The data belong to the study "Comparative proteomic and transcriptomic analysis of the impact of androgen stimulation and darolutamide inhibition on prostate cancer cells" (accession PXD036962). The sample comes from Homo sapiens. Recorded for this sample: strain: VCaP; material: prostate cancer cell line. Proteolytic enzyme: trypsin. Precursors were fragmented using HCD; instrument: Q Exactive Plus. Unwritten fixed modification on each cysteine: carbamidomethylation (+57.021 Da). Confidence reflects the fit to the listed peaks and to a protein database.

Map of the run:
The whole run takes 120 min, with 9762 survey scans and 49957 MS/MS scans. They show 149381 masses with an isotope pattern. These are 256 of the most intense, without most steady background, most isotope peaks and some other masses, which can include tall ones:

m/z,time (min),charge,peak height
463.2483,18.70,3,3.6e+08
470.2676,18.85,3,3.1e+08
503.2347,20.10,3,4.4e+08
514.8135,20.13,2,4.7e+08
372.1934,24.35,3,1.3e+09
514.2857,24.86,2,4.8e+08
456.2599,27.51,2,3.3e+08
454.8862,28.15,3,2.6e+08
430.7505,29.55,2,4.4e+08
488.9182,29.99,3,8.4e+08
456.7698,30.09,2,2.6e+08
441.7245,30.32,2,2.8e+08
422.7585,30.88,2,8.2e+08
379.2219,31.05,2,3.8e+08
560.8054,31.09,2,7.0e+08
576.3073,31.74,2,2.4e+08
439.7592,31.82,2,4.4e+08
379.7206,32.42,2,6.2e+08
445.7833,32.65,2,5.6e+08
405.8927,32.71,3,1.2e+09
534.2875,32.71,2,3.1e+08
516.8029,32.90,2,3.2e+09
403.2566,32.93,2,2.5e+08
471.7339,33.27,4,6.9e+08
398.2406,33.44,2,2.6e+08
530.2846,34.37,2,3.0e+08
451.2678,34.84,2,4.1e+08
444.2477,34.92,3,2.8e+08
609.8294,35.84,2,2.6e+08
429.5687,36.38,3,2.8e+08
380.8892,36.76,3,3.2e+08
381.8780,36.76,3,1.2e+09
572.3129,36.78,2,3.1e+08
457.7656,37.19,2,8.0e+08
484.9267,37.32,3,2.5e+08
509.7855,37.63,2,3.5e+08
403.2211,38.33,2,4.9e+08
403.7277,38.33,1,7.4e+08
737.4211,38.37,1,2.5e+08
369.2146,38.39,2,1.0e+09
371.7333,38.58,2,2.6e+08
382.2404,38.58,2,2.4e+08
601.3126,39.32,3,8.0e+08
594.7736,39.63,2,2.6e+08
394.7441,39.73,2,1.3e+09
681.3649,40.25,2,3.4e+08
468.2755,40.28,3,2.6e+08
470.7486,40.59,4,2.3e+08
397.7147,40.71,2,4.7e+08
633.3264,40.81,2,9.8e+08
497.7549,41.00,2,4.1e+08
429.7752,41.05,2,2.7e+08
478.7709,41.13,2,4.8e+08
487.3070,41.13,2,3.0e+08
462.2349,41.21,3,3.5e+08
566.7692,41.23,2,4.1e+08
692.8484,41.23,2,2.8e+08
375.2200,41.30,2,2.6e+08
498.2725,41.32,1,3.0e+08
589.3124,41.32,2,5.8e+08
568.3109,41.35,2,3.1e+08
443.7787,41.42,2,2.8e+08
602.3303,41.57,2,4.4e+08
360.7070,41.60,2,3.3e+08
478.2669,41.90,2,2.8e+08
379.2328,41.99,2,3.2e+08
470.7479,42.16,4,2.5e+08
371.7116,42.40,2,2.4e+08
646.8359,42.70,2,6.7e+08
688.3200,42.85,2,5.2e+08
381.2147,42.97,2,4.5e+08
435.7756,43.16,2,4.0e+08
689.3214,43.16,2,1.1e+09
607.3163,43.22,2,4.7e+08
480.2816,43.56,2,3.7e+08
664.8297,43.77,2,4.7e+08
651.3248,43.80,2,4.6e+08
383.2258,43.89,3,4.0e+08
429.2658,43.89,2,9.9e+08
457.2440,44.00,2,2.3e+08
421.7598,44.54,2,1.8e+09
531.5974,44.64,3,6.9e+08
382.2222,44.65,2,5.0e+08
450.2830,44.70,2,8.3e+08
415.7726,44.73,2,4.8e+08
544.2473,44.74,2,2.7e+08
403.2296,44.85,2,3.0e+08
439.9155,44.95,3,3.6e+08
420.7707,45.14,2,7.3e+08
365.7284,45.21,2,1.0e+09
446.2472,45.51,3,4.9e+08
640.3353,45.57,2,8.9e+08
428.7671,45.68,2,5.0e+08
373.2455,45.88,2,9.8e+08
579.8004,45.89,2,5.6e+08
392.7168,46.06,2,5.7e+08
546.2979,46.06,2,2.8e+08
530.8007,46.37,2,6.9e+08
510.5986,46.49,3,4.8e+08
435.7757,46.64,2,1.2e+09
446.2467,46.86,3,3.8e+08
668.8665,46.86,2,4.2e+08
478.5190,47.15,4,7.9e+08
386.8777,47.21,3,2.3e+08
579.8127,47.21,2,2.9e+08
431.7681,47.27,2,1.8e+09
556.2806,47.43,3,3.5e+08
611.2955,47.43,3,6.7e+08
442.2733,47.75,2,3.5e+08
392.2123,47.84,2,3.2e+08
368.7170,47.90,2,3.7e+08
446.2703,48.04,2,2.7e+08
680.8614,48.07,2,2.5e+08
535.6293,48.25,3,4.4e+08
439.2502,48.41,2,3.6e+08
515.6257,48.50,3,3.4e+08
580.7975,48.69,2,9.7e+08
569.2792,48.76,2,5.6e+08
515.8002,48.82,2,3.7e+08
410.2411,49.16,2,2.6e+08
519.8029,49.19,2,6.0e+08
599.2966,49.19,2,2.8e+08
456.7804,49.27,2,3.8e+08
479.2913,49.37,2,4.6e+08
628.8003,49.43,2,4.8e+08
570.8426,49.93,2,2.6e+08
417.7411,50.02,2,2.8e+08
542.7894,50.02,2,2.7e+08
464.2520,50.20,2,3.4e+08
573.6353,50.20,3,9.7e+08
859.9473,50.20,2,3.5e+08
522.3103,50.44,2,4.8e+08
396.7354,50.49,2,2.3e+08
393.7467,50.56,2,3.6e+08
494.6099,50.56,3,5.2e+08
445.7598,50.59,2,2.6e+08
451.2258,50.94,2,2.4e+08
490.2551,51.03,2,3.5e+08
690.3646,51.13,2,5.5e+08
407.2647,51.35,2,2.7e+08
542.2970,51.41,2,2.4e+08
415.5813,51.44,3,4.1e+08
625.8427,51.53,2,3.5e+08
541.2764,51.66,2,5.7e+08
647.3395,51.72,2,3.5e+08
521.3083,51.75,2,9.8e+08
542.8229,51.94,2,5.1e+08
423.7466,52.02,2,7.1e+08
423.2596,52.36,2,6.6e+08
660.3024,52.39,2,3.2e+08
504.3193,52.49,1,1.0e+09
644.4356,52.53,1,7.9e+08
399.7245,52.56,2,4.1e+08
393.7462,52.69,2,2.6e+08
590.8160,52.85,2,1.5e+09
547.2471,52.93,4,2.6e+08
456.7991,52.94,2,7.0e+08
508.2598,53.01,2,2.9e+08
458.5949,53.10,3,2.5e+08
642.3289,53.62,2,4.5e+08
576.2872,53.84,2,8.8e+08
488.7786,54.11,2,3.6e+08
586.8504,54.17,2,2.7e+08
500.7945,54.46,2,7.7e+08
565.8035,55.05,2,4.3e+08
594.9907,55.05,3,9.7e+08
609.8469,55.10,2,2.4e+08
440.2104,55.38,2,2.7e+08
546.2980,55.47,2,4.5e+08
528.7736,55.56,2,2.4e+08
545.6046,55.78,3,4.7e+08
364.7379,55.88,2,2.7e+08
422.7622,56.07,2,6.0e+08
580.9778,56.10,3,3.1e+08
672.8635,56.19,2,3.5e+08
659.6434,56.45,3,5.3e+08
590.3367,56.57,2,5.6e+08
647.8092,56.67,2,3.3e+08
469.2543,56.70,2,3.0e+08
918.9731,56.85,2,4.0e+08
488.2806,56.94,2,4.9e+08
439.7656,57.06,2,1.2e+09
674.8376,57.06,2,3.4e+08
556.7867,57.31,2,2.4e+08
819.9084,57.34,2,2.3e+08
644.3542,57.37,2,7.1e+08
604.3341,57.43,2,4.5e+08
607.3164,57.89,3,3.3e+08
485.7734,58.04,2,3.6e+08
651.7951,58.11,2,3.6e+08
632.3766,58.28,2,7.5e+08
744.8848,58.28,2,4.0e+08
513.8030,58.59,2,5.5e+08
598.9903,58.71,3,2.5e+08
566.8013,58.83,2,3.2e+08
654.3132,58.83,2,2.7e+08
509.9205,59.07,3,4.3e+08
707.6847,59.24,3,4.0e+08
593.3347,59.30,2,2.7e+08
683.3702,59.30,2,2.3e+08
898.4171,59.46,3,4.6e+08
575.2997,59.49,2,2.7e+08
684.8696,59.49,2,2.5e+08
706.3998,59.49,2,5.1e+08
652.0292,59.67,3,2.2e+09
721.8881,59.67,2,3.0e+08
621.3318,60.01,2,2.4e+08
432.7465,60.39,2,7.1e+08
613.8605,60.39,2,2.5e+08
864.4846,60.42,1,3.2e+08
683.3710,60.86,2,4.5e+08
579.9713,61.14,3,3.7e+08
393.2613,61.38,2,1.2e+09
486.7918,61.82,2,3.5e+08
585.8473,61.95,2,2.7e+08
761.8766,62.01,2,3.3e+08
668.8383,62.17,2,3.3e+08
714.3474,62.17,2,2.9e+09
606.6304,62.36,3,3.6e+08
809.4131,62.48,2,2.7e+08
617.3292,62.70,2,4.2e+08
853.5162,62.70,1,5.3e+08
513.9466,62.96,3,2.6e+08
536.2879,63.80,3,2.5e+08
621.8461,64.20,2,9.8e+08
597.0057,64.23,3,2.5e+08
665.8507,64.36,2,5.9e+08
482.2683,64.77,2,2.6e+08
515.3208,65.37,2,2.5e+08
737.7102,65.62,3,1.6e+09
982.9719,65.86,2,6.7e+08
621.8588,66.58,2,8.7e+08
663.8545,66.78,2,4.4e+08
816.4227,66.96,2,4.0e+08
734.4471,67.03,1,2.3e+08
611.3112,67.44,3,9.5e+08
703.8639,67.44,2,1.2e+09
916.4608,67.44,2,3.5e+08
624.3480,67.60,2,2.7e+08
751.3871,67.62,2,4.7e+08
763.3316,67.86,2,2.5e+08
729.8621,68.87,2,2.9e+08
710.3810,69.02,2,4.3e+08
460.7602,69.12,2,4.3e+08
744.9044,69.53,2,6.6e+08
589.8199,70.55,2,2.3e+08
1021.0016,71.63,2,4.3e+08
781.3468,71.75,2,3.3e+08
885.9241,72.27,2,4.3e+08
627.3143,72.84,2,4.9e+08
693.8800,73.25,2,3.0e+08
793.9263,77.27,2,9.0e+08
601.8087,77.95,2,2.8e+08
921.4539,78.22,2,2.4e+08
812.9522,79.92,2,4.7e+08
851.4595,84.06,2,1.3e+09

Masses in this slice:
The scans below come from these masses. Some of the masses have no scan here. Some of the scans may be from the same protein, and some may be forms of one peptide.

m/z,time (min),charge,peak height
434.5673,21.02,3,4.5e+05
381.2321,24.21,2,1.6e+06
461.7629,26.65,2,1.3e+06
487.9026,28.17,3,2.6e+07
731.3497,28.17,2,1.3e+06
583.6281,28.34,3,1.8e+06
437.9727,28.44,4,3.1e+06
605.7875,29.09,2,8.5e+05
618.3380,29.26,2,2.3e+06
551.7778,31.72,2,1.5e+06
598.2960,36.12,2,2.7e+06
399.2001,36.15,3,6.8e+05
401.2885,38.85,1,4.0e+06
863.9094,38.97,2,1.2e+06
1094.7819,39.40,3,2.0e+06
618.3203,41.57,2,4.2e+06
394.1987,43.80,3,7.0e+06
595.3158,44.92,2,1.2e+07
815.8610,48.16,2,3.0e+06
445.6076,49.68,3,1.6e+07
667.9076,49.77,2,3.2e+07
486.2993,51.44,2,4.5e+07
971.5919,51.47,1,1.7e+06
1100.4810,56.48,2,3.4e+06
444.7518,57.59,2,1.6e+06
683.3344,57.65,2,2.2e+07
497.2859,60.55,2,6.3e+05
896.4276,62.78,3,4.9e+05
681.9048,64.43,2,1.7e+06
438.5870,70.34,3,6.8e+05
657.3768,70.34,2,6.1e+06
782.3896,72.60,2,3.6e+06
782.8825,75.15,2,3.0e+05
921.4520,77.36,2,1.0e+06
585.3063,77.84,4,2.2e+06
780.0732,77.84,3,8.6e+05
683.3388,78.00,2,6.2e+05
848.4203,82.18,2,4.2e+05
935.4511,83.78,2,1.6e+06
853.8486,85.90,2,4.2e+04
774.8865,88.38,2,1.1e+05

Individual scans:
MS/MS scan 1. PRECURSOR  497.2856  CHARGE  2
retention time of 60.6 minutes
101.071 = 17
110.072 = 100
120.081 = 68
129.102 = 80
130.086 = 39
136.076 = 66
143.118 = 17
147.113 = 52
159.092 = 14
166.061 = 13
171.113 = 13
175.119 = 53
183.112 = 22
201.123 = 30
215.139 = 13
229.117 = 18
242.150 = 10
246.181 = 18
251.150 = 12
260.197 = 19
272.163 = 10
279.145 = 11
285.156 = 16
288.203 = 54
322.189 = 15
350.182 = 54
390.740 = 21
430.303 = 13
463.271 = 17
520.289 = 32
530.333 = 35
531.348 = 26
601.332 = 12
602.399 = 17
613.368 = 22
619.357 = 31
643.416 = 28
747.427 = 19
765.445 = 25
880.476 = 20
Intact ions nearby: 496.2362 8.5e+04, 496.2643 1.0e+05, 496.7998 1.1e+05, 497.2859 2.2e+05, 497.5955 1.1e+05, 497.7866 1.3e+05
Ions assigned: 129.102: y1-18, 130.086: y1-17, 136.076: immonium Y, 147.113: y1, 201.123: a2, 229.117: b2, 260.197: y2, 272.163: int TGL, 430.303: y4, 531.348: y5, 602.399: y6, 747.427: y7-18, 765.445: y7, 880.476: y8
Potential peptides:
* LDYATGLLK - secure
Source protein: Plexin-A3 (PLXNA3, P51805)

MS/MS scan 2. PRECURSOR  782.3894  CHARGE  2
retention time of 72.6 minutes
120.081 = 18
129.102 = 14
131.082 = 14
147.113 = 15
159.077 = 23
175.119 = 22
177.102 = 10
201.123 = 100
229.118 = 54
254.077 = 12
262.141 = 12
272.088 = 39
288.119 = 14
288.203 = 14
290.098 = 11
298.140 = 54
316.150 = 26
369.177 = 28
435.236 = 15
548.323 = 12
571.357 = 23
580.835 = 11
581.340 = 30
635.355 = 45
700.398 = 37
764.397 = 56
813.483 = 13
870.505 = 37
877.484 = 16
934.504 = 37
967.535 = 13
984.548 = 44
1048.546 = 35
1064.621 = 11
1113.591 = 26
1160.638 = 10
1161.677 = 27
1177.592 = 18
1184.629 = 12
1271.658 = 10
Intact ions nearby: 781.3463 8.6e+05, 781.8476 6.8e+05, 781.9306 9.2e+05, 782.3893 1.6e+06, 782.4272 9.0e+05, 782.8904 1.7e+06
Ions assigned: 131.082: int SA-28, 159.077: int SA, 175.119: y1, 201.123: a2, 229.118: b2, 288.119: int SAE, 288.203: y2, 298.140: b3-18, 316.150: b3, 369.177: b4-18, 435.236: y3, 548.323: y4, 571.357: y5-64, 635.355: y5, 700.398: y6-64, 764.397: y6, 813.483: y7-64, 870.505: y8-64, 877.484: y7, 934.504: y8, 984.548: y9-64, 1048.546: y9, 1113.591: y10-64, 1177.592: y10, 1184.629: y11-64, 1271.658: y12-64
Potential peptides:
* DLSAENGLESLM(+15.99)LR - secure
Source protein: Carboxypeptidase D (CPD, O75976)

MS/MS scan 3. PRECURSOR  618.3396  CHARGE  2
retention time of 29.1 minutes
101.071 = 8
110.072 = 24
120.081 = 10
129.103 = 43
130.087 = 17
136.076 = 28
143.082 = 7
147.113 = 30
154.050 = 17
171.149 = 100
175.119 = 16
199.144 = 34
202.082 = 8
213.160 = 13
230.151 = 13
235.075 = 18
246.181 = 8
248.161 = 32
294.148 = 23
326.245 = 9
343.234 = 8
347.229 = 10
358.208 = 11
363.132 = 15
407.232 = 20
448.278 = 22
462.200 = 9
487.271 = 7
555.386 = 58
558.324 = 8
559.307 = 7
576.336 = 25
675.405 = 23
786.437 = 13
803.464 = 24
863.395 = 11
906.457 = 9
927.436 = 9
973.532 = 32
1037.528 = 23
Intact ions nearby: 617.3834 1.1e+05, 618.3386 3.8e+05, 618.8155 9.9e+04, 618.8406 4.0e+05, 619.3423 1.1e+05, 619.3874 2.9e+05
Ions assigned: 101.071: immonium Q, 129.103: y1-18, 130.087: y1-17, 147.113: y1, 171.149: a2, 199.144: b2, 230.151: y2-18, 235.075: int SM(+15.99), 248.161: y2, 347.229: y3, 363.132: int SM(+15.99)Q, 448.278: y4, 462.200: int VSM(+15.99)Q, 558.324: y5-18, 559.307: y5-17, 576.336: y5, 675.405: y6, 786.437: y7-17, 803.464: y7, 973.532: y9-64, 1037.528: y9
Potential peptides:
* VVSM(+15.99)QVQTVTK - secure
Source protein: Inactive N-acetylated-alpha-linked acidic dipeptidase-like protein 2 (NAALADL2, Q58DX5)

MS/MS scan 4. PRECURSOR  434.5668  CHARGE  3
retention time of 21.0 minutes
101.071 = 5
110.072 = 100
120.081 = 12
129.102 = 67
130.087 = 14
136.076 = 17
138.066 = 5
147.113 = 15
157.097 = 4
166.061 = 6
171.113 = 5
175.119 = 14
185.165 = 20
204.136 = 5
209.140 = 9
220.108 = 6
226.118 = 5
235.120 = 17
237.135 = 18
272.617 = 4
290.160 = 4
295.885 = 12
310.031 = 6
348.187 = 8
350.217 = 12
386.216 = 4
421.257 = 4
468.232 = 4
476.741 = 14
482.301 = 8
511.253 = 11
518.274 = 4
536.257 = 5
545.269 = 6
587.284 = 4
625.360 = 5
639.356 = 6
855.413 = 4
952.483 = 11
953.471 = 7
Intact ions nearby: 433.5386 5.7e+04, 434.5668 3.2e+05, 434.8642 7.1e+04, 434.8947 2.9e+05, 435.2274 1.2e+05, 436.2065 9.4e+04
Ions assigned: 110.072: immonium H, 129.102: y1-18, 130.087: y1-17, 136.076: immonium Y, 147.113: y1, 185.165: a2, 209.140: int VH-28, 235.120: int HP, 237.135: int VH, 348.187: y3, 350.217: b3, 468.232: y8-17(2+), 476.741: y8(2+), 511.253: y4, 536.257: y9-18(2+), 545.269: y9(2+), 639.356: y5, 855.413: y7, 952.483: y8
Potential peptides:
* LVHPTDKYSNK - secure
Source protein: Cytoplasmic FMR1-interacting protein 1 (CYFIP1, Q7L576)

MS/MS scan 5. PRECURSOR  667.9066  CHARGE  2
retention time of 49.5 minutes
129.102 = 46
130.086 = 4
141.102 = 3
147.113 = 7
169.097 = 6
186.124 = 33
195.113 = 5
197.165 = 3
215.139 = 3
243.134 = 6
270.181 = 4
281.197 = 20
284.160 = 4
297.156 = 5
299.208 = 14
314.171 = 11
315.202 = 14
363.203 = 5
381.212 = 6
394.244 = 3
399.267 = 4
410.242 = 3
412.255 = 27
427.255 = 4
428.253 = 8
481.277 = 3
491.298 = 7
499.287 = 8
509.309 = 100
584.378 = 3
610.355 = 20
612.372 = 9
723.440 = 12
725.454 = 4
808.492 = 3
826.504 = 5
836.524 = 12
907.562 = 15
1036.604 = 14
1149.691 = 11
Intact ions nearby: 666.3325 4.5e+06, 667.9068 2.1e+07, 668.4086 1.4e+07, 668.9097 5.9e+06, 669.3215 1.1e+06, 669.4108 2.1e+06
Ions assigned: 129.102: y1-18, 130.086: y1-17, 147.113: y1, 169.097: b2-17, 186.124: b2, 195.113: int PP, 215.139: int IT, 243.134: int LE, 281.197: b3-18, 299.208: b3, 314.171: int LEA, 315.202: y3, 363.203: int PPPA, 394.244: y4-18, 410.242: b4-18, 412.255: y4, 427.255: int LEAI, 428.253: b4, 481.277: b5-18, 499.287: b5, 509.309: y5, 584.378: a6, 610.355: y6, 612.372: b6, 723.440: y7, 725.454: b7, 808.492: b8-18, 826.504: b8, 836.524: y8, 907.562: y9, 1036.604: y10, 1149.691: y11
Potential peptides:
* GKLEAIITPPPAK - secure
Source protein: Core histone macro-H2A.1 (MACROH2A1, O75367)

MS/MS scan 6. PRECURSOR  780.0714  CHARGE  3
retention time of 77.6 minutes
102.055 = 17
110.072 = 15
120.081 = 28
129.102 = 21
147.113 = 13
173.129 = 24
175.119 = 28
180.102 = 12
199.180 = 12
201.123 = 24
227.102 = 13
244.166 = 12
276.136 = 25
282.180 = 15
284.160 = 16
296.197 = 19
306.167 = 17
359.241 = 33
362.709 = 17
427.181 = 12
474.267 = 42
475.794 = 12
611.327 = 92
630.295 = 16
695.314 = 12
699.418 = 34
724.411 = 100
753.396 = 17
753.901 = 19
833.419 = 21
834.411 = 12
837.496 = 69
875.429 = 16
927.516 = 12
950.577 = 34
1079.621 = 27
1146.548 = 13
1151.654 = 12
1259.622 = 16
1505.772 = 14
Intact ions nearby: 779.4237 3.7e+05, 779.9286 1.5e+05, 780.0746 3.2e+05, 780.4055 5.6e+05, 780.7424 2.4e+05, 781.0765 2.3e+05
Ions assigned: 102.055: immonium E, 110.072: immonium H, 173.129: a2, 175.119: y1, 201.123: b2, 227.102: int EP, 276.136: int M(+15.99)K, 296.197: b3-18, 306.167: y5(2+), 359.241: y3, 362.709: y6(2+), 427.181: int PEEA, 474.267: y4, 475.794: y8(2+), 611.327: y5, 630.295: b11(2+), 724.411: y6, 753.396: y13(2+), 753.901: y13(2+) 13C, 837.496: y7, 875.429: y15(2+), 950.577: y8, 1079.621: y9
Potential peptides:
* LSIM(+15.99)KDEPEEAELILHDALR - secure
Source protein: Tetratricopeptide repeat protein 19, mitochondrial (TTC19, Q6DKK2)

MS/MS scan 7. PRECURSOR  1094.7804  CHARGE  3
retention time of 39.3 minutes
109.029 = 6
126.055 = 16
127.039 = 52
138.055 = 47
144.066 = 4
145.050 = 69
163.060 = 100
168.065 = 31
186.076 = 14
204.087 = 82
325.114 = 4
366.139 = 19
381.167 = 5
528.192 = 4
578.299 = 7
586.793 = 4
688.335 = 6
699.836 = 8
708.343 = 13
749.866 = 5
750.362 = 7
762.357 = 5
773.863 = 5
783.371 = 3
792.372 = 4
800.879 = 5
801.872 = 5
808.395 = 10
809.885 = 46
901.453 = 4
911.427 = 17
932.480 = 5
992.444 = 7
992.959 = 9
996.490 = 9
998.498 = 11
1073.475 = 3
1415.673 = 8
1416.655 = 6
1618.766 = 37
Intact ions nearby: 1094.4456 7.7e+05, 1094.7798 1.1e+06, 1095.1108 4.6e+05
Ions assigned: 138.055: HexNAc fragment, 144.066: HexNAc fragment, 168.065: HexNAc-2H2O, 186.076: HexNAc-H2O, 204.087: HexNAc, 366.139: HexHexNAc, 381.167: b3, 528.192: Hex2HexNAc, 578.299: y4, 586.793: y9(2+), 708.343: Y0(2+), 808.395: y6, 809.885: Y1(2+), 911.427: Y2(2+), 992.444: Y3(2+), 1073.475: Y4(2+), 1415.673: Y0, 1618.766: Y1
Potential peptides:
* WGHN(+1864.63)ITEFQQR as its M+2 isotope - probable
Source protein: ERO1-like protein alpha (ERO1A, Q96HE7)

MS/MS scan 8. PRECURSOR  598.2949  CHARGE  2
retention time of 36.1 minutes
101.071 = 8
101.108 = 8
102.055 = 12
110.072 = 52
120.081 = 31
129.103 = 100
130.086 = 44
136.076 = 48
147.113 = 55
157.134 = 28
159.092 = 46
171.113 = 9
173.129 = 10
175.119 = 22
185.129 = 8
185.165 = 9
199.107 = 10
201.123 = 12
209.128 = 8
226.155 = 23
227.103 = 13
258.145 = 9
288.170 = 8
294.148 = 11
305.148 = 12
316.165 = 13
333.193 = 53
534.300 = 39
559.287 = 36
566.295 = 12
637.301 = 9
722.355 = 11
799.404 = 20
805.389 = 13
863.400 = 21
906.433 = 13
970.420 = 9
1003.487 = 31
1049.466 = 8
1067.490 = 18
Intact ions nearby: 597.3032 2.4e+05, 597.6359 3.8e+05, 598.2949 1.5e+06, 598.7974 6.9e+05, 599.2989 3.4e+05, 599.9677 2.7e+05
Ions assigned: 101.108: a1, 102.055: immonium E, 129.103: y1-18, 130.086: y1-17, 136.076: immonium Y, 147.113: y1, 159.092: immonium W, 171.113: int PT-28, 199.107: int PT, 209.128: b2-17, 226.155: b2, 227.103: int PE, 316.165: y2-17, 333.193: y2, 559.287: y4, 566.295: p-64(2+), 637.301: b5, 722.355: y5, 799.404: b7-64, 805.389: y6-64, 863.400: b7, 906.433: y7-64, 1003.487: y8-64, 1049.466: b8, 1067.490: y8
Potential peptides:
* KPTM(+15.99)YPEWK - secure
Source protein: Protein kinase C delta type (PRKCD, Q05655)

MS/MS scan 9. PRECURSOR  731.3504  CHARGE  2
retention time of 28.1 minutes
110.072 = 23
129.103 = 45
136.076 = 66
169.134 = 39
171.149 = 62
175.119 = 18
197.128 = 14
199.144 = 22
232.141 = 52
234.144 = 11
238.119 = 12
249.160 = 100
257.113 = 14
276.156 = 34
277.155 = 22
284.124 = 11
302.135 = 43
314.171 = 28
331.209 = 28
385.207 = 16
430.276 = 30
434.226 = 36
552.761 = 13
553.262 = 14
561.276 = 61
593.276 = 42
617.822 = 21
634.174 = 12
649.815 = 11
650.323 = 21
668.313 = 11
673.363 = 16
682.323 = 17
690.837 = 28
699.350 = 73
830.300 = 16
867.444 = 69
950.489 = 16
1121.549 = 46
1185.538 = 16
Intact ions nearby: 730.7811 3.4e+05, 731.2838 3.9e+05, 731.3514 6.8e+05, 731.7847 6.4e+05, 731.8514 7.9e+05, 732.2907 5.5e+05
Ions assigned: 110.072: immonium H, 136.076: immonium Y, 171.149: int VV-28, 175.119: y1, 199.144: int VV, 232.141: y2, 249.160: a2, 277.155: b2, 331.209: y3, 385.207: int EVVG, 430.276: y4, 434.226: y8(2+), 561.276: y11-64(2+), 593.276: y11(2+), 617.822: y12-64(2+), 649.815: y12(2+), 668.313: b6-64, 673.363: y6, 699.350: p-64(2+), 867.444: y8, 1121.549: y11-64, 1185.538: y11
Potential peptides:
* YIGNM(+15.99)HGNEVVGR - secure
Source protein: Carboxypeptidase D (CPD, O75976)

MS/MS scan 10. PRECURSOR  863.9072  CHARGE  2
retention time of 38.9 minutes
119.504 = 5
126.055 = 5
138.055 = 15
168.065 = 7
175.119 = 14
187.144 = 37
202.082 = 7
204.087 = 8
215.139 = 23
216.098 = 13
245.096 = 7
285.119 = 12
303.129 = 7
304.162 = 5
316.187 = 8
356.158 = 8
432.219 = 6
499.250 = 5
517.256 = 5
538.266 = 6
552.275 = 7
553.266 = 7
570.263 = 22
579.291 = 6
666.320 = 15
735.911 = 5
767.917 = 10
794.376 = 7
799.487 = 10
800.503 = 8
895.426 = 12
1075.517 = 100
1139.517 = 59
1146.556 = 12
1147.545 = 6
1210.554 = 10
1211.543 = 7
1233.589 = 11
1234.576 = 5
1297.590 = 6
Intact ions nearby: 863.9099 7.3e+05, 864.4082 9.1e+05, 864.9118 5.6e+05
Ions assigned: 175.119: y1, 187.144: a2, 202.082: int NS, 215.139: b2, 216.098: int TN, 245.096: int PM(+15.99), 285.119: int TNS-18, 303.129: int TNS, 304.162: y2, 316.187: b3, 432.219: y3, 499.250: b5-18, 517.256: b5, 538.266: y9-64(2+), 570.263: y9(2+), 579.291: y4, 666.320: y5, 794.376: y6, 895.426: y7, 1075.517: y9-64, 1139.517: y9, 1146.556: y10-64, 1210.554: y10, 1233.589: y11-64, 1297.590: y11
Potential peptides:
* TLTNSAPM(+15.99)TQSFQER - secure
Source protein: Endonuclease domain-containing 1 protein (ENDOD1, O94919)

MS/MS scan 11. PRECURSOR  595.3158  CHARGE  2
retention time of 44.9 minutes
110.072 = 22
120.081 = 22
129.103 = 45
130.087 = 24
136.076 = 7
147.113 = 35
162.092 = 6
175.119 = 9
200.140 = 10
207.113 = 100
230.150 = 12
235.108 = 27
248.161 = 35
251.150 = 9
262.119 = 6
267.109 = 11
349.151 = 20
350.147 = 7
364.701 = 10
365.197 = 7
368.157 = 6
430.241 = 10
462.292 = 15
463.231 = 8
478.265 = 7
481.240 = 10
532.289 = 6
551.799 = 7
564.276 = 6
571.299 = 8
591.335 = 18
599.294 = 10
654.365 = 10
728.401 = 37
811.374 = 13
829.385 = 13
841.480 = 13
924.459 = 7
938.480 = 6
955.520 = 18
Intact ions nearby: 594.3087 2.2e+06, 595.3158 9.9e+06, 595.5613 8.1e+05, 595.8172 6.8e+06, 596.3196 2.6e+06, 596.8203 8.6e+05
Ions assigned: 110.072: immonium H, 120.081: immonium F, 129.103: y1-18, 130.087: y1-17, 147.113: y1, 207.113: a2, 230.150: y2-18, 235.108: b2, 248.161: y2, 251.150: int LH, 262.119: int FN, 267.109: int HE, 349.151: b3, 350.147: int HET-18, 364.701: y6(2+), 368.157: int HET, 462.292: y4, 478.265: y8(2+), 481.240: int LHET, 551.799: y9(2+), 571.299: a5, 591.335: y5, 599.294: b5, 728.401: y6, 811.374: b7-18, 829.385: b7, 841.480: y7, 924.459: b8-18, 955.520: y8
Potential peptides:
* SFNLHETITK - secure
Source protein: Inactive N-acetylated-alpha-linked acidic dipeptidase-like protein 2 (NAALADL2, Q58DX5)

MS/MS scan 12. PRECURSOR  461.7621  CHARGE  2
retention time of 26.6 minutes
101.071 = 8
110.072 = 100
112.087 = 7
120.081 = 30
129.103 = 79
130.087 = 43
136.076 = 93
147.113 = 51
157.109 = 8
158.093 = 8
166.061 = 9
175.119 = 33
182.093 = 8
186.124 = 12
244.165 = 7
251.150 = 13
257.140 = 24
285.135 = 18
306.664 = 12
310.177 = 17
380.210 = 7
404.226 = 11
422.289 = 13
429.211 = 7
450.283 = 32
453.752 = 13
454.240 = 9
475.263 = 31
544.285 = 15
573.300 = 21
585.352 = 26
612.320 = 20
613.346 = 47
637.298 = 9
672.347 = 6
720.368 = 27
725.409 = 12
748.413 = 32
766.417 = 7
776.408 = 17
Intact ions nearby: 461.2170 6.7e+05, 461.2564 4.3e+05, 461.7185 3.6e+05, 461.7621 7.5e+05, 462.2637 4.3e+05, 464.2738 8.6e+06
Ions assigned: 112.087: immonium R-17, 129.103: y1-18, 130.087: y1-17, 136.076: immonium Y, 147.113: y1, 310.177: y2, 422.289: a4, 450.283: b4, 585.352: a5, 613.346: b5, 748.413: a6, 766.417: y6, 776.408: b6
Potential peptides:
* RPPVYYK - secure
Source protein: Bromodomain-containing protein 1 (BRD1, O95696)

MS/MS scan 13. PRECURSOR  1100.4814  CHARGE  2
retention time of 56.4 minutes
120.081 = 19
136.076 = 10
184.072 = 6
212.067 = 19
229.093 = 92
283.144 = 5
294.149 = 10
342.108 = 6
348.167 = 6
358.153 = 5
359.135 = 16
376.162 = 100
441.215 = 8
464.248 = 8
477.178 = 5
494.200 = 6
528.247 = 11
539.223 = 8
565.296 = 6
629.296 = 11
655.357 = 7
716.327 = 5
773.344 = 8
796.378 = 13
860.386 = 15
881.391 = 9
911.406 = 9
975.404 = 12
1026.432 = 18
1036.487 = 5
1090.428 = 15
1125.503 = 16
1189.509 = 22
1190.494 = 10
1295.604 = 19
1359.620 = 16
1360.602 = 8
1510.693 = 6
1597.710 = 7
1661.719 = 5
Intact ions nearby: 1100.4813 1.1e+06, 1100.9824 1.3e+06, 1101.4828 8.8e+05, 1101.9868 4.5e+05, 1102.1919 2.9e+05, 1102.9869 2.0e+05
Ions assigned: 120.081: immonium F, 136.076: immonium Y, 212.067: b2-17, 229.093: b2, 294.149: y2, 348.167: a3, 358.153: b3-18, 359.135: b3-17, 376.162: b3, 441.215: y3, 464.248: y4-64, 528.247: y4, 539.223: b4, 565.296: y5-64, 629.296: y5, 716.327: y6, 773.344: y7, 796.378: y8-64, 860.386: y8, 911.406: y9-64, 975.404: y9, 1026.432: y10-64, 1090.428: y10, 1125.503: y11-64, 1189.509: y11, 1295.604: y13-64, 1359.620: y13, 1510.693: y15-64, 1661.719: y16
Potential peptides:
* NNFYSSQGIVDDSGSTSFM(+15.99)K - secure
Source protein: Transmembrane protease serine 2 (TMPRSS2, O15393)

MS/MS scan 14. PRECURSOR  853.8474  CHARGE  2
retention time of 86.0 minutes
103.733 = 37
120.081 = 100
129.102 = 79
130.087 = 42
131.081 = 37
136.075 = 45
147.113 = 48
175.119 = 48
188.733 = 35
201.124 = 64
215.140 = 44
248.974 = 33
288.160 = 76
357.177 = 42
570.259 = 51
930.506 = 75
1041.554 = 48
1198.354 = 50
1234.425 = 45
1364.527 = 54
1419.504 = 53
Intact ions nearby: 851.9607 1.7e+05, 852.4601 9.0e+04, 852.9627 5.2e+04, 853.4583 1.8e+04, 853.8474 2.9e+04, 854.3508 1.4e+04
Ions assigned: no assignments
Potential peptides: unidentified

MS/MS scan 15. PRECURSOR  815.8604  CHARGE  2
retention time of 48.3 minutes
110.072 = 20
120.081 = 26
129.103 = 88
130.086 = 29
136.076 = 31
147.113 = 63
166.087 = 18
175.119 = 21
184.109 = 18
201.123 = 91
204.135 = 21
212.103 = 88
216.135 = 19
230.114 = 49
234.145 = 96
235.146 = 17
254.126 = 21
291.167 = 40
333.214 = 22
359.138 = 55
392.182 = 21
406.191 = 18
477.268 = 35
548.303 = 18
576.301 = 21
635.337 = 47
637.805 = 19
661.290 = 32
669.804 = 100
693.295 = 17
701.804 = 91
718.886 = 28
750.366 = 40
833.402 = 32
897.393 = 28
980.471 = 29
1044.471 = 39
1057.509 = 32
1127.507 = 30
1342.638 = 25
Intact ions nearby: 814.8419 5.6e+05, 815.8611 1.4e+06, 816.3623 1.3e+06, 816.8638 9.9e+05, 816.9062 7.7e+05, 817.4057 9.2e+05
Ions assigned: 120.081: immonium F, 129.103: y1-18, 130.086: y1-17, 147.113: y1, 184.109: int PN-28, 201.123: a2, 212.103: int PN, 216.135: y2-18, 234.145: y2, 333.214: y3, 359.138: int PNM(+15.99), 477.268: y5, 548.303: y6, 635.337: y7, 669.804: y13-64(2+), 693.295: y13-17(2+), 701.804: y13(2+), 750.366: y8, 833.402: y9-64, 897.393: y9, 980.471: y10-64, 1044.471: y10, 1127.507: y11-64
Potential peptides:
* DIPNM(+15.99)FM(+15.99)DSAGSVSK - secure
Source protein: Erlin-2 (ERLIN2, O94905)

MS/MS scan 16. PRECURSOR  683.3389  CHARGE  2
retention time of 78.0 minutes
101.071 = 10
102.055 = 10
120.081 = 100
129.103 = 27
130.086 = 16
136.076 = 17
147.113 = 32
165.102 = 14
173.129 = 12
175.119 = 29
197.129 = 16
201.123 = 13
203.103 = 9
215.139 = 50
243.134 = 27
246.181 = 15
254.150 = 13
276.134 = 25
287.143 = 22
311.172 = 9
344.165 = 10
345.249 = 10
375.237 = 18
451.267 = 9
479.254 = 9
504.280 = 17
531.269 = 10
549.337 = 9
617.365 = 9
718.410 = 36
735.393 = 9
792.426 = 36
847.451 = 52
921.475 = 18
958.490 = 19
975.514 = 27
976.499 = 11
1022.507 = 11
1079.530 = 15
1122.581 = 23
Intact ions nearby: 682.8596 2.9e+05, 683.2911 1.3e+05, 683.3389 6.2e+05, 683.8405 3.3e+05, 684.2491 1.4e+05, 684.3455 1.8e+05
Ions assigned: 102.055: immonium E, 120.081: immonium F, 129.103: y1-18, 130.086: y1-17, 147.113: y1, 246.181: y2, 287.143: b2, 344.165: b3, 345.249: y3, 531.269: y11-18(2+), 549.337: y5, 735.393: y7, 792.426: y8, 921.475: y9, 1022.507: y10, 1079.530: y11
Potential peptides:
* (+42.01)-MLGTEGGEGFVVK - secure
Source protein: Heterogeneous nuclear ribonucleoprotein H (HNRNPH1, P31943)
Probably mixed in: ELFQETLESLR (2+, m/z 682.86): 175.119: y1, 243.134: b2, 375.237: y3, 504.280: y4, 617.365: y5, 718.410: y6, 847.451: y7, 975.514: y8, 1122.581: y9

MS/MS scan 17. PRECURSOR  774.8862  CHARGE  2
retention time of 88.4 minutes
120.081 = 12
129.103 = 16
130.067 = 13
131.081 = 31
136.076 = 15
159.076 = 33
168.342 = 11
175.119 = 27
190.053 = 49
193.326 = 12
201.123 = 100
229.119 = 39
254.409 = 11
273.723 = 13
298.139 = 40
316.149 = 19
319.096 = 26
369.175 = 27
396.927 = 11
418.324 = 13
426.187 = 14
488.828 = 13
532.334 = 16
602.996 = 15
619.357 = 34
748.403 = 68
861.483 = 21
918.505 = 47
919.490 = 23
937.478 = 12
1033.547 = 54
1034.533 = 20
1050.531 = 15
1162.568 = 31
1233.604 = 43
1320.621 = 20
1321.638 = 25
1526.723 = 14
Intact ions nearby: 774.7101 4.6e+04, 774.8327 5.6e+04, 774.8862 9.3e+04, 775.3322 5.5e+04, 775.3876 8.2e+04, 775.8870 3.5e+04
Compared with scan 2, the neutral mass is about 15.01 Da lighter. Shared peaks include that scan's b2, b3 and y1. Shifted by that mass: that scan's y9 to 1033.547, y10 to 1162.568.
Ions assigned: 131.081: int SA-28, 159.076: int SA, 175.119: y1, 201.123: a2, 229.119: b2, 298.139: b3-18, 316.149: b3, 369.175: b4-18, 532.334: y4, 619.357: y5, 748.403: y6, 861.483: y7, 918.505: y8, 1033.547: y9, 1162.568: y10, 1233.604: y11, 1320.621: y12
Potential peptides:
* DLSAEN(+0.98)GLESLMLR - secure
Source protein: Carboxypeptidase D (CPD, O75976)

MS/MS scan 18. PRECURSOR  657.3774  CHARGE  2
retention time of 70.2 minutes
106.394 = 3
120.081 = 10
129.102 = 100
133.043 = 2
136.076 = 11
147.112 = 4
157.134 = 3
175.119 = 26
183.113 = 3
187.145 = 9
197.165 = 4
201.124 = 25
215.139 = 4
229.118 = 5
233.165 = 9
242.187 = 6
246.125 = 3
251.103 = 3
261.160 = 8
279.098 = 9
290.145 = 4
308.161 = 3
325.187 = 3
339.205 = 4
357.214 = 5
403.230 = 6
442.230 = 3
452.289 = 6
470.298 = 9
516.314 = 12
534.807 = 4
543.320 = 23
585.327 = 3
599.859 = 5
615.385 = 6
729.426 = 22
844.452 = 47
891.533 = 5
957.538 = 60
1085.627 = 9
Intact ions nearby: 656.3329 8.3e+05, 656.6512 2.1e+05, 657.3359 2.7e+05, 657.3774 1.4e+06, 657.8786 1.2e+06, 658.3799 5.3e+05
Ions assigned: 175.119: y1, 201.124: a2, 229.118: b2, 242.187: int LK, 290.145: y2, 339.205: b3-18, 357.214: b3, 403.230: y3, 442.230: int LDNV, 452.289: b4-18, 470.298: b4, 516.314: y4, 534.807: y9-17(2+), 543.320: y9(2+), 585.327: b5, 599.859: y10(2+), 615.385: y5, 729.426: y6, 844.452: y7, 957.538: y8, 1085.627: y9
Potential peptides:
* DLKLDNVLLDR - secure
Source protein: Protein kinase C delta type (PRKCD, Q05655)

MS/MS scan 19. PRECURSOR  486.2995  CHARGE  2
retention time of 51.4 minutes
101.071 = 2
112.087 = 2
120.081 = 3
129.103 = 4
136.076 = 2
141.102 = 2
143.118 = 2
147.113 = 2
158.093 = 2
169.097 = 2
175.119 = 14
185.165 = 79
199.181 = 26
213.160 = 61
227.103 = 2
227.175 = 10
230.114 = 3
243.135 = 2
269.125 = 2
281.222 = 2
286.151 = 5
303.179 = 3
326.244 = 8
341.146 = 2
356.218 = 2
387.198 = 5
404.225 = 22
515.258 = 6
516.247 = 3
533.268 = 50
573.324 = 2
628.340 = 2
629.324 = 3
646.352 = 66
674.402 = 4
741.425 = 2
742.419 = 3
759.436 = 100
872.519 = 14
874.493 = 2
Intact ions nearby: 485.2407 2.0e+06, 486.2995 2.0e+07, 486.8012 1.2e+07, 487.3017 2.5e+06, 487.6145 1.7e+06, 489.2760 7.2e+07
Ions assigned: 101.071: immonium Q, 112.087: immonium R-17, 158.093: y1-17, 175.119: y1, 185.165: a2, 199.181: int LL-28, 213.160: b2, 227.175: int LL, 230.114: int TQ, 243.135: int IE, 286.151: y2-17, 303.179: y2, 326.244: b3, 356.218: int LIE, 387.198: y3-17, 404.225: y3, 515.258: y4-18, 516.247: y4-17, 533.268: y4, 628.340: y5-18, 629.324: y5-17, 646.352: y5, 741.425: y6-18, 759.436: y6, 872.519: y7
Potential peptides:
* VLLIETQR - secure
Source protein: Transmembrane protease serine 2 (TMPRSS2, O15393)

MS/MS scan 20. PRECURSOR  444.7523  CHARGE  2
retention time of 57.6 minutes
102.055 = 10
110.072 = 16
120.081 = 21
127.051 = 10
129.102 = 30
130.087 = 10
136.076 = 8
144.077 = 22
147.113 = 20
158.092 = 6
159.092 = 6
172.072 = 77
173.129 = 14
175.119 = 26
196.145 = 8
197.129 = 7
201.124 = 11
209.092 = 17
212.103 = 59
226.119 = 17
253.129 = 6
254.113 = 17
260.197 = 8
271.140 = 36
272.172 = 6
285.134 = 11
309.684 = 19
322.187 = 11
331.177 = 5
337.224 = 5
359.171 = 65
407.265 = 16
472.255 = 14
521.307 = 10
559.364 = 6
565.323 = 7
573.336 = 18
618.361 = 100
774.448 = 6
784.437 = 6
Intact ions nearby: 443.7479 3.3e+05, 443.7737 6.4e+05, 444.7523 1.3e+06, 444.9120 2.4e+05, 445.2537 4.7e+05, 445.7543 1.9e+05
Ions assigned: 120.081: immonium F, 129.102: y1-18, 130.087: y1-17, 144.077: a2, 147.113: y1, 172.072: b2, 197.129: int VP, 212.103: int PN, 253.129: b3-18, 254.113: b3-17, 260.197: y2, 271.140: b3, 309.684: y5(2+), 359.171: int PNF, 407.265: y3, 472.255: int PNFL, 521.307: y4, 618.361: y5, 774.448: y7
Potential peptides:
* NGVPNFLK - secure
Source protein: Phosphatidylcholine transfer protein (PCTP, Q9UKL6)

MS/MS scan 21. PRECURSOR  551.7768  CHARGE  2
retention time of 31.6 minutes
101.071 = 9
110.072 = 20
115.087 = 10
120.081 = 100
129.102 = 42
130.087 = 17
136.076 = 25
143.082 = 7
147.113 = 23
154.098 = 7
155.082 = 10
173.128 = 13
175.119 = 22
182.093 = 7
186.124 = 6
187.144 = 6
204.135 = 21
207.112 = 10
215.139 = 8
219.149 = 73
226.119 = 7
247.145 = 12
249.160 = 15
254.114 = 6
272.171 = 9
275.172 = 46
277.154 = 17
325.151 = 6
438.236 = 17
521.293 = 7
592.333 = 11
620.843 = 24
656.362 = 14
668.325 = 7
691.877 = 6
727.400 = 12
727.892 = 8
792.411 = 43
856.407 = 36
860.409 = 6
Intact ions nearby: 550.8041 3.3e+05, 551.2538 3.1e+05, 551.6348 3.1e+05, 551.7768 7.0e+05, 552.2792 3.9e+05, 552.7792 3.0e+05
Ions assigned: 120.081: immonium F, 129.102: y1-18, 130.087: y1-17, 147.113: y1, 219.149: a2, 247.145: b2, 521.293: y5, 668.325: y6, 792.411: y8-64, 856.407: y8
Potential peptides:
* FVSTM(+15.99)SSSIK - favoured
Source protein: Core histone macro-H2A.1 (MACROH2A1, O75367), if the peptide is right

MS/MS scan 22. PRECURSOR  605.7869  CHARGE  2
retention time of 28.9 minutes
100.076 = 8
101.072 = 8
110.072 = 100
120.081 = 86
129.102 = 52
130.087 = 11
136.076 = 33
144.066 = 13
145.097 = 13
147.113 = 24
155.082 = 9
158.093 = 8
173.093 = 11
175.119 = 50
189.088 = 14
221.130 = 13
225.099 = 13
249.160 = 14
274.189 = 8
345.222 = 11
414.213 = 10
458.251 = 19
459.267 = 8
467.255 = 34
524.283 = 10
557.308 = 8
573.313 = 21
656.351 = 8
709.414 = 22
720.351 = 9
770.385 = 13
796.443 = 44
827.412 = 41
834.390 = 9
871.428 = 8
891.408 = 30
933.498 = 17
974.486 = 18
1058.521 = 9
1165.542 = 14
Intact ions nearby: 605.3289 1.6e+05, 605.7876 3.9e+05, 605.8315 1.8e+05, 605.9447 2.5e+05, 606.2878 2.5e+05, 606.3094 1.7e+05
Ions assigned: 120.081: immonium F, 145.097: a2, 155.082: b2-18, 158.093: y1-17, 173.093: b2, 175.119: y1, 274.189: y2, 345.222: y3, 459.267: y4, 573.313: y5, 656.351: y6-64, 720.351: y6, 827.412: y8-64, 834.390: y7, 891.408: y8, 974.486: y9-64
Potential peptides:
* ATFGNM(+15.99)NNAVR - secure
Source protein: Protein EFR3 homolog A (EFR3A, Q14156)

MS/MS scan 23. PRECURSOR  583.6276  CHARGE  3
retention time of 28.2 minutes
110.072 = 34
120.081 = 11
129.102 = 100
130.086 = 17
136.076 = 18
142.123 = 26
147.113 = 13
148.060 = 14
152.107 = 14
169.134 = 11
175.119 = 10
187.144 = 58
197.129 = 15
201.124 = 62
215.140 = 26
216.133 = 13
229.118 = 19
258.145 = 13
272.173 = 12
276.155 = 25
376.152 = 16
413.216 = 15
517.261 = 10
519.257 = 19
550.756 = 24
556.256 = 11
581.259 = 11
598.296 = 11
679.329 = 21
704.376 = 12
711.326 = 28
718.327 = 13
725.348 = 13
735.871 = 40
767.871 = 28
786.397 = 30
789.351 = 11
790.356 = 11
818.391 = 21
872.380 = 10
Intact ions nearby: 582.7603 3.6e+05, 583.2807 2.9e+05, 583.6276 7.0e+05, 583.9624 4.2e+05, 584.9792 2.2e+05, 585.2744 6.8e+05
Ions assigned: 110.072: immonium H, 129.102: y1-18, 130.086: y1-17, 136.076: immonium Y, 147.113: y1, 187.144: a2, 197.129: b2-18, 215.140: b2, 258.145: y2-18, 276.155: y2, 413.216: y3, 679.329: y11-64(2+), 704.376: y5, 711.326: y11(2+), 735.871: y12-64(2+), 767.871: y12(2+), 786.397: y13-64(2+), 818.391: y13(2+)
Potential peptides:
* LTLSM(+15.99)RPDDKYHEK - secure
Source protein: Presequence protease, mitochondrial (PITRM1, Q5JRX3)

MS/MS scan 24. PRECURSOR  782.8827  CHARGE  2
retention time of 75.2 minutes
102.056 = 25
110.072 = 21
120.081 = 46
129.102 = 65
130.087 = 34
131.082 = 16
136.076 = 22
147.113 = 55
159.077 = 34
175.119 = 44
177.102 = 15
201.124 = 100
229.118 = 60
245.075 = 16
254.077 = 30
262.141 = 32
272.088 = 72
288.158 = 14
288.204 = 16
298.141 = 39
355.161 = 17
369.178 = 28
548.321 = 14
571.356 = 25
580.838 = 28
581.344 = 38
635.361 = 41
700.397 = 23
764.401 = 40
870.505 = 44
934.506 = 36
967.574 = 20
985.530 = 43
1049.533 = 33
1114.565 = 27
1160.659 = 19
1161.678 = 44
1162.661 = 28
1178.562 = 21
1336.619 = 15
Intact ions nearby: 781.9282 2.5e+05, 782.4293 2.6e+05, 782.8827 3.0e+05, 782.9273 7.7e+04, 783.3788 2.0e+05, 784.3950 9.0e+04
Compared with scan 2, this peptide measures about 0.99 Da heavier. Recurring here: scan 2's b2, y1, y2, y4, y5, y6 and y8. Moved by the same mass: that scan's y9 to 1049.533, y10 to 1178.562.
Ions assigned: 102.056: immonium E, 175.119: y1, 201.124: a2, 229.118: b2, 288.158: a3, 288.204: y2, 298.141: b3-18, 369.178: b4-18, 548.321: y4, 571.356: y5-64, 635.361: y5, 700.397: y6-64, 764.401: y6, 870.505: y8-64, 934.506: y8, 985.530: y9-64, 1049.533: y9, 1178.562: y10, 1336.619: y12
Potential peptides:
* DLSAEN(+0.98)GLESLM(+15.99)LR - secure
Source protein: Carboxypeptidase D (CPD, O75976)

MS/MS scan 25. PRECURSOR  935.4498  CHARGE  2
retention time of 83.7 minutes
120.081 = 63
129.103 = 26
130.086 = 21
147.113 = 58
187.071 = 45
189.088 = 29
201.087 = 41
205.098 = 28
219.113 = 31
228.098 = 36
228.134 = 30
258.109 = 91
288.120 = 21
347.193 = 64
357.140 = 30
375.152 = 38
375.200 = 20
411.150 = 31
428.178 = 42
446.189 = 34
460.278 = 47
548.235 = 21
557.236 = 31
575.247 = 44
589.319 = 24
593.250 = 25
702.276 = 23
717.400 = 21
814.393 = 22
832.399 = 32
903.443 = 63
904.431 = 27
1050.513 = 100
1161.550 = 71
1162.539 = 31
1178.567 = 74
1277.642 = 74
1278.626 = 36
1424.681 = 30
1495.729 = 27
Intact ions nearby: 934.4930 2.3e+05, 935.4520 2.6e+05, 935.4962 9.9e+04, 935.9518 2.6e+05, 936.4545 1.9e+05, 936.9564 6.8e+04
Ions assigned: 120.081: immonium F, 129.103: y1-18, 130.086: y1-17, 147.113: y1, 187.071: int GE, 189.088: b2, 201.087: int EA, 219.113: int AF, 228.098: b3-18, 228.134: int VQ, 258.109: int QE, 288.120: int TGE, 347.193: y3, 357.140: b4-18, 375.152: b4, 428.178: b5-18, 446.189: b5, 460.278: y4, 575.247: b6-18, 589.319: y5, 814.393: y7-18, 832.399: y7, 903.443: y8, 1050.513: y9, 1161.550: y10-17, 1178.567: y10, 1277.642: y11, 1495.729: y13
Potential peptides:
* STGEAFVQFAS(+27.99)QEIAEK - probable
Source protein: Heterogeneous nuclear ribonucleoprotein H (HNRNPH1, P31943) (or a close relative)

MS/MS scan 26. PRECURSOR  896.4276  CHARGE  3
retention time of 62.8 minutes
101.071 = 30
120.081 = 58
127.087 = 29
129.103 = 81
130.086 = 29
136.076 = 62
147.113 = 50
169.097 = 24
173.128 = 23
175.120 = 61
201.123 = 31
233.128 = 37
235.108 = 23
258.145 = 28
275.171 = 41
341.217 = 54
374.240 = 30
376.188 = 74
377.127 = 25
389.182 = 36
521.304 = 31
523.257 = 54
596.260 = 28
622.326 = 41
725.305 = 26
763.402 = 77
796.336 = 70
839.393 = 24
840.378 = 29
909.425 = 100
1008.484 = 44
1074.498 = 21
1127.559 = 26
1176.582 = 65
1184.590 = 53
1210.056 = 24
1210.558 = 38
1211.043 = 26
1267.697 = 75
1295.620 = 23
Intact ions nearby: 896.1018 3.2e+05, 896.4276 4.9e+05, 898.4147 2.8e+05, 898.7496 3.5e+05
Ions assigned: 120.081: immonium F, 175.120: y1, 596.260: y4, 725.305: y5, 796.336: y6, 839.393: y14(2+), 840.378: b17(2+), 909.425: y7, 1008.484: y8, 1176.582: y10, 1210.558: y22(2+)
Potential peptides:
* IGPPSSPSATDKEEN(+0.98)PAVLAENCFR - uncertain
* IGPPSSPSATDKEENPAVLAENCFR as its M+1 isotope - outside chance
Source protein: Protein EFR3 homolog A (EFR3A, Q14156), if the peptide is right

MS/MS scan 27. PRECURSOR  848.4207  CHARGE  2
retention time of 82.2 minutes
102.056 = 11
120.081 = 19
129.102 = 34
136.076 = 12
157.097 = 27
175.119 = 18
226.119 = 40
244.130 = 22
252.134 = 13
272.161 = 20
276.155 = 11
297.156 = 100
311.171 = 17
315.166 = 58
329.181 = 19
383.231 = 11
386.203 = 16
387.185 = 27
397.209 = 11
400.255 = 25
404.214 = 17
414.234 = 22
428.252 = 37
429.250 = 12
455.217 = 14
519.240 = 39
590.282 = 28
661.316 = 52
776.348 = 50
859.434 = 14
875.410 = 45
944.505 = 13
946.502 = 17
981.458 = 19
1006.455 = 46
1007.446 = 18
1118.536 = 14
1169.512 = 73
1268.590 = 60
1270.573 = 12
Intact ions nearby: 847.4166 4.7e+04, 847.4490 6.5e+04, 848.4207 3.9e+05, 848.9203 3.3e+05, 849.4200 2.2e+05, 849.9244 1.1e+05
Ions assigned: 102.056: immonium E, 129.102: a2, 136.076: immonium Y, 157.097: b2, 226.119: b3-18, 244.130: b3, 272.161: int SAI, 276.155: y2, 297.156: b4-18, 315.166: b4, 386.203: y3-18, 387.185: y3-17, 400.255: a5, 404.214: y3, 428.252: b5, 519.240: y4, 590.282: y5, 661.316: y6, 776.348: y7, 875.410: y8, 1006.455: y9, 1169.512: y10, 1268.590: y11
Potential peptides:
* GVSAIVYMVDAADQEK - secure
Source protein: ADP-ribosylation factor-like protein 8A (ARL8A, Q96BM9)

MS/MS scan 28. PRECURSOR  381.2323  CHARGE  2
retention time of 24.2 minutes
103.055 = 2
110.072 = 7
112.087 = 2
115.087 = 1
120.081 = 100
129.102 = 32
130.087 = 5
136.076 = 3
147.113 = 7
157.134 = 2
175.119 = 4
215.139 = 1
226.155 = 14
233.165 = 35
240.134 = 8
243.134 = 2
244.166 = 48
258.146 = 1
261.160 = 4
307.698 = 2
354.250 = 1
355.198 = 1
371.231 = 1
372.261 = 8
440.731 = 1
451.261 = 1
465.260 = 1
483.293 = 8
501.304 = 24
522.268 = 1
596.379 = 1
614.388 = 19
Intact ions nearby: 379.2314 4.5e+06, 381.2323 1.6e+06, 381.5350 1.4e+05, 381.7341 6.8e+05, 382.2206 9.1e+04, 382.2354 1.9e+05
Ions assigned: no assignments
Potential peptides: none found

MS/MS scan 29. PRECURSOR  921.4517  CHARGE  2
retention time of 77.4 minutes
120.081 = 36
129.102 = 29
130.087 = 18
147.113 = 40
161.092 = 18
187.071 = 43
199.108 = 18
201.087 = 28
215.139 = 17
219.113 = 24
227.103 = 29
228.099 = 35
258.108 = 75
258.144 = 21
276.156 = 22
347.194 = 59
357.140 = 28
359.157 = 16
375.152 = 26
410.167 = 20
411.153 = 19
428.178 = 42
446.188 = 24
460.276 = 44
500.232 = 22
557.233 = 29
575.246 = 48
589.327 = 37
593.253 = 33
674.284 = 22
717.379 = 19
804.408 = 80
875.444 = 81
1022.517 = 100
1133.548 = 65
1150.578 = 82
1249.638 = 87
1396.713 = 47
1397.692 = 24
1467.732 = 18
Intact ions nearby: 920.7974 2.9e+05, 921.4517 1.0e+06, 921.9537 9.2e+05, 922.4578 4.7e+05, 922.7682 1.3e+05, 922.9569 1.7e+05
Relative to scan 25, this peptide measures about 28.00 Da lighter. The peaks in common include that scan's b4, b5, y1, y3, y4 and y5. Shifted by that mass: scan 25's y7 to 804.408, y8 to 875.444, y9 to 1022.517, y10 to 1150.578, y11 to 1249.638.
Ions assigned: 120.081: immonium F, 129.102: y1-18, 130.087: y1-17, 147.113: y1, 161.092: a2, 187.071: int GE, 201.087: int EA, 219.113: int AF, 228.099: b3-18, 258.108: int QE, 258.144: y2-18, 276.156: y2, 347.194: y3, 357.140: b4-18, 359.157: int TGEA, 375.152: b4, 428.178: b5-18, 446.188: b5, 460.276: y4, 575.246: b6-18, 589.327: y5, 593.253: b6, 717.379: y6, 804.408: y7, 875.444: y8, 1022.517: y9, 1133.548: y10-17, 1150.578: y10, 1249.638: y11, 1396.713: y12, 1467.732: y13
Potential peptides:
* STGEAFVQFASQEIAEK - secure
Source protein: Heterogeneous nuclear ribonucleoprotein H (HNRNPH1, P31943) (or a close relative)

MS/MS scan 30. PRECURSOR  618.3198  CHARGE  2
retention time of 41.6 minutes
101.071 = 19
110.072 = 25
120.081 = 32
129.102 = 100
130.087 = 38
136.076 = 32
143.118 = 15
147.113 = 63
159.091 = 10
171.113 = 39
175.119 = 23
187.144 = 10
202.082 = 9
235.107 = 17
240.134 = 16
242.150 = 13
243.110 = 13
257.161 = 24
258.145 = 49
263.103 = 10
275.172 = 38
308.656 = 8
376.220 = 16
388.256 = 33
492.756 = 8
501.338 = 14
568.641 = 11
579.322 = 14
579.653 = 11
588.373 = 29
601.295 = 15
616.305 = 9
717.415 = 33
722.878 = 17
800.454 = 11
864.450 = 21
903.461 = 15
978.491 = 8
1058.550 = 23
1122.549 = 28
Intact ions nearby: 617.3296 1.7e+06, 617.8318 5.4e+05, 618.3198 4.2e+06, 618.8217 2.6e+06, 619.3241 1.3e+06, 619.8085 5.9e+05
Ions assigned: 101.071: immonium Q, 129.102: y1-18, 130.087: y1-17, 143.118: a2, 147.113: y1, 171.113: b2, 202.082: int SN, 240.134: b3-18, 242.150: int LQ, 257.161: y2-18, 258.145: b3, 275.172: y2, 388.256: y3, 501.338: y4, 588.373: y5, 717.415: y6, 800.454: y7-64, 864.450: y7, 978.491: y8, 1058.550: y10-64, 1122.549: y10
Potential peptides:
* IGSNM(+15.99)ESLLQK - secure
Source protein: Protein TASOR (TASOR, Q9UK61)

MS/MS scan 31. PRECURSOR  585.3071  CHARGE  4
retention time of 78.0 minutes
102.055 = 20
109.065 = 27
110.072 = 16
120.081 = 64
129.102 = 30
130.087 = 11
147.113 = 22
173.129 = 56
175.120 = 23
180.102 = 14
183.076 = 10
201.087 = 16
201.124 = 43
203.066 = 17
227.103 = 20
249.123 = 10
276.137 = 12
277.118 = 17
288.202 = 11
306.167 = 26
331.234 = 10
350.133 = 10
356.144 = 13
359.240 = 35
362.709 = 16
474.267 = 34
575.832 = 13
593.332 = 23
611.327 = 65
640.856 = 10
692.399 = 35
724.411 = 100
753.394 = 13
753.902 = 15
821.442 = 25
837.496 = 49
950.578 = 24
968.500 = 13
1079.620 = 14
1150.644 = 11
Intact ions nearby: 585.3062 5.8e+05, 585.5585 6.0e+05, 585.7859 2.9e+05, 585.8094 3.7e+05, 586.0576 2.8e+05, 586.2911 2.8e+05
Same neutral mass as scan 6, at another charge and at about the same time. Recurring here: scan 6's y5, y5(2+), y6, y6(2+), y7, y8, y9 and y13(2+).
Ions assigned: 102.055: immonium E, 110.072: immonium H, 173.129: a2, 175.120: y1, 183.076: int EA-18, 201.087: int EA, 201.124: b2, 227.103: int EP, 276.137: int M(+15.99)K, 288.202: y2, 306.167: y5(2+), 356.144: int EPE, 359.240: y3, 362.709: y6(2+), 474.267: y4, 575.832: y10(2+), 611.327: y5, 724.411: y6, 753.394: y13(2+), 753.902: y13(2+) 13C, 837.496: y7, 950.578: y8, 1079.620: y9, 1150.644: y10
Potential peptides:
* LSIM(+15.99)KDEPEEAELILHDALR - secure
Source protein: Tetratricopeptide repeat protein 19, mitochondrial (TTC19, Q6DKK2)

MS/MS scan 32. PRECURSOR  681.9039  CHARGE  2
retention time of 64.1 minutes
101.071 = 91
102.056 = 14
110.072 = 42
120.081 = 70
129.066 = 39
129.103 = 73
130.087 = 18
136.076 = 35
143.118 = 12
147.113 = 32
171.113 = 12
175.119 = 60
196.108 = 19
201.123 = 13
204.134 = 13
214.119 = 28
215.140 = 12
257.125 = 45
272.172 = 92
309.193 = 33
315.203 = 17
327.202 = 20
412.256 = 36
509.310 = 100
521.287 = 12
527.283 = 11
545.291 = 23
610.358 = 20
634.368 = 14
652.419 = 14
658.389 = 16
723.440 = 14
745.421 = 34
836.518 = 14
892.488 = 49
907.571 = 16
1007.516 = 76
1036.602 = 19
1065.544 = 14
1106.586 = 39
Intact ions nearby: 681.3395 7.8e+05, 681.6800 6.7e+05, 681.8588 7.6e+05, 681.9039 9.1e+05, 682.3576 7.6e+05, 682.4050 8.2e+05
Relative to scan 5, the neutral mass is about 27.99 Da heavier. Recurring here: that scan's y3, y4, y5, y6, y7, y8, y9 and y10. Shifted by that mass: scan 5's b2 to 214.119, b3 to 327.202, b5 to 527.283.
Ions assigned: 102.056: immonium E, 129.103: y1-18, 130.087: y1-17, 147.113: y1, 196.108: b2-18, 201.123: y2-17, 214.119: b2, 309.193: b3-18, 315.203: y3, 327.202: b3, 412.256: y4, 509.310: y5, 527.283: b5, 610.358: y6, 723.440: y7, 836.518: y8, 907.571: y9, 1036.602: y10
Potential peptides:
* (+27.99)-GKLEAIITPPPAK - uncertain
* GK(+27.99)LEAIITPPPAK - outside chance
Source protein: Core histone macro-H2A.1 (MACROH2A1, O75367)

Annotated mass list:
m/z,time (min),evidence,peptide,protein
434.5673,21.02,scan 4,LVHPTDKYSNK,CYFIP1
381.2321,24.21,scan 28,unlabelled,-
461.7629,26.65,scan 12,RPPVYYK,BRD1
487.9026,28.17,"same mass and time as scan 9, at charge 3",YIGNM(+15.99)HGNEVVGR,CPD
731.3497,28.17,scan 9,YIGNM(+15.99)HGNEVVGR,CPD
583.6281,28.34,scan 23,LTLSM(+15.99)RPDDKYHEK,PITRM1
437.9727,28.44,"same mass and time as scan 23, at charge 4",LTLSM(+15.99)RPDDKYHEK,PITRM1
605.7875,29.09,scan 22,ATFGNM(+15.99)NNAVR,EFR3A
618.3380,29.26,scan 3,VVSM(+15.99)QVQTVTK,NAALADL2
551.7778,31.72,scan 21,FVSTM(+15.99)SSSIK (uncertain),"MACROH2A1, if the peptide is right"
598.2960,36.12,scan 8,KPTM(+15.99)YPEWK,PRKCD
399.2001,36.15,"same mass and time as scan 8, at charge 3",KPTM(+15.99)YPEWK,PRKCD
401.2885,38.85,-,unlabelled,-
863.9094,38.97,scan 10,TLTNSAPM(+15.99)TQSFQER,ENDOD1
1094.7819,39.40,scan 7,WGHN(+1864.63)ITEFQQR as its M+2 isotope,ERO1A
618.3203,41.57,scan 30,IGSNM(+15.99)ESLLQK,TASOR
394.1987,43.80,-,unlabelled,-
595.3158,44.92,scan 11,SFNLHETITK,NAALADL2
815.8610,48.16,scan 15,DIPNM(+15.99)FM(+15.99)DSAGSVSK,ERLIN2
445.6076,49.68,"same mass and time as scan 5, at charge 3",GKLEAIITPPPAK,MACROH2A1
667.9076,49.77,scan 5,GKLEAIITPPPAK,MACROH2A1
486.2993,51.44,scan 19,VLLIETQR,TMPRSS2
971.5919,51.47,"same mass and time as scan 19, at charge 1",VLLIETQR,TMPRSS2
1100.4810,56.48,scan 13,NNFYSSQGIVDDSGSTSFM(+15.99)K,TMPRSS2
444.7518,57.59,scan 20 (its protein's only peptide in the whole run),NGVPNFLK,PCTP (rests on one peptide)
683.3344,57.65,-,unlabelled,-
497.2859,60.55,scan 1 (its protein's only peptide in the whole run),LDYATGLLK,PLXNA3 (rests on one peptide)
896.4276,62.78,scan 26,IGPPSSPSATDKEEN(+0.98)PAVLAENCFR (uncertain),"EFR3A, if the peptide is right"
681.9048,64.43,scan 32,(+27.99)-GKLEAIITPPPAK (site uncertain),MACROH2A1
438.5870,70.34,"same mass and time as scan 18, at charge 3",DLKLDNVLLDR,PRKCD
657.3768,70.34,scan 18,DLKLDNVLLDR,PRKCD
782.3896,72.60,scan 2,DLSAENGLESLM(+15.99)LR,CPD
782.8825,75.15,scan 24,DLSAEN(+0.98)GLESLM(+15.99)LR,CPD
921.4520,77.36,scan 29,STGEAFVQFASQEIAEK,HNRNPH1 (or a close relative)
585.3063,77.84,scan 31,LSIM(+15.99)KDEPEEAELILHDALR,TTC19
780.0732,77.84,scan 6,LSIM(+15.99)KDEPEEAELILHDALR,TTC19
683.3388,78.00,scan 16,(+42.01)-MLGTEGGEGFVVK,HNRNPH1
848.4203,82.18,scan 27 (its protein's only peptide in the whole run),GVSAIVYMVDAADQEK,ARL8A (rests on one peptide)
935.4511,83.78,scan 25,STGEAFVQFAS(+27.99)QEIAEK,HNRNPH1 (or a close relative)
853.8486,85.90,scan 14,unlabelled,-
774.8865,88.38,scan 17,DLSAEN(+0.98)GLESLMLR,CPD

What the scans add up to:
- Scans 2, 9, 17 and 24: 2 peptides of Carboxypeptidase D (CPD, O75976). These scans cover residues 559-571 and 908-921 of its 1380 residues.
- Scans 3 and 11: 2 peptides of Inactive N-acetylated-alpha-linked acidic dipeptidase-like protein 2 (NAALADL2, Q58DX5). These scans cover residues 415-425 and 623-632 of its 795 residues.
- Scans 8 and 18: 2 peptides of Protein kinase C delta type (PRKCD, Q05655). These scans cover residues 48-56 and 473-483 of its 676 residues.
- Scans 13 and 19: 2 peptides of Transmembrane protease serine 2 (TMPRSS2, O15393). These scans cover residues 192-211 and 402-409 of its 492 residues.
- Scans 16, 25 and 29: 2 peptides of Heterogeneous nuclear ribonucleoprotein H (HNRNPH1, P31943). These scans cover residues 2-14 and 151-167 of its 449 residues. 1 of the peptides could also come from a close relative.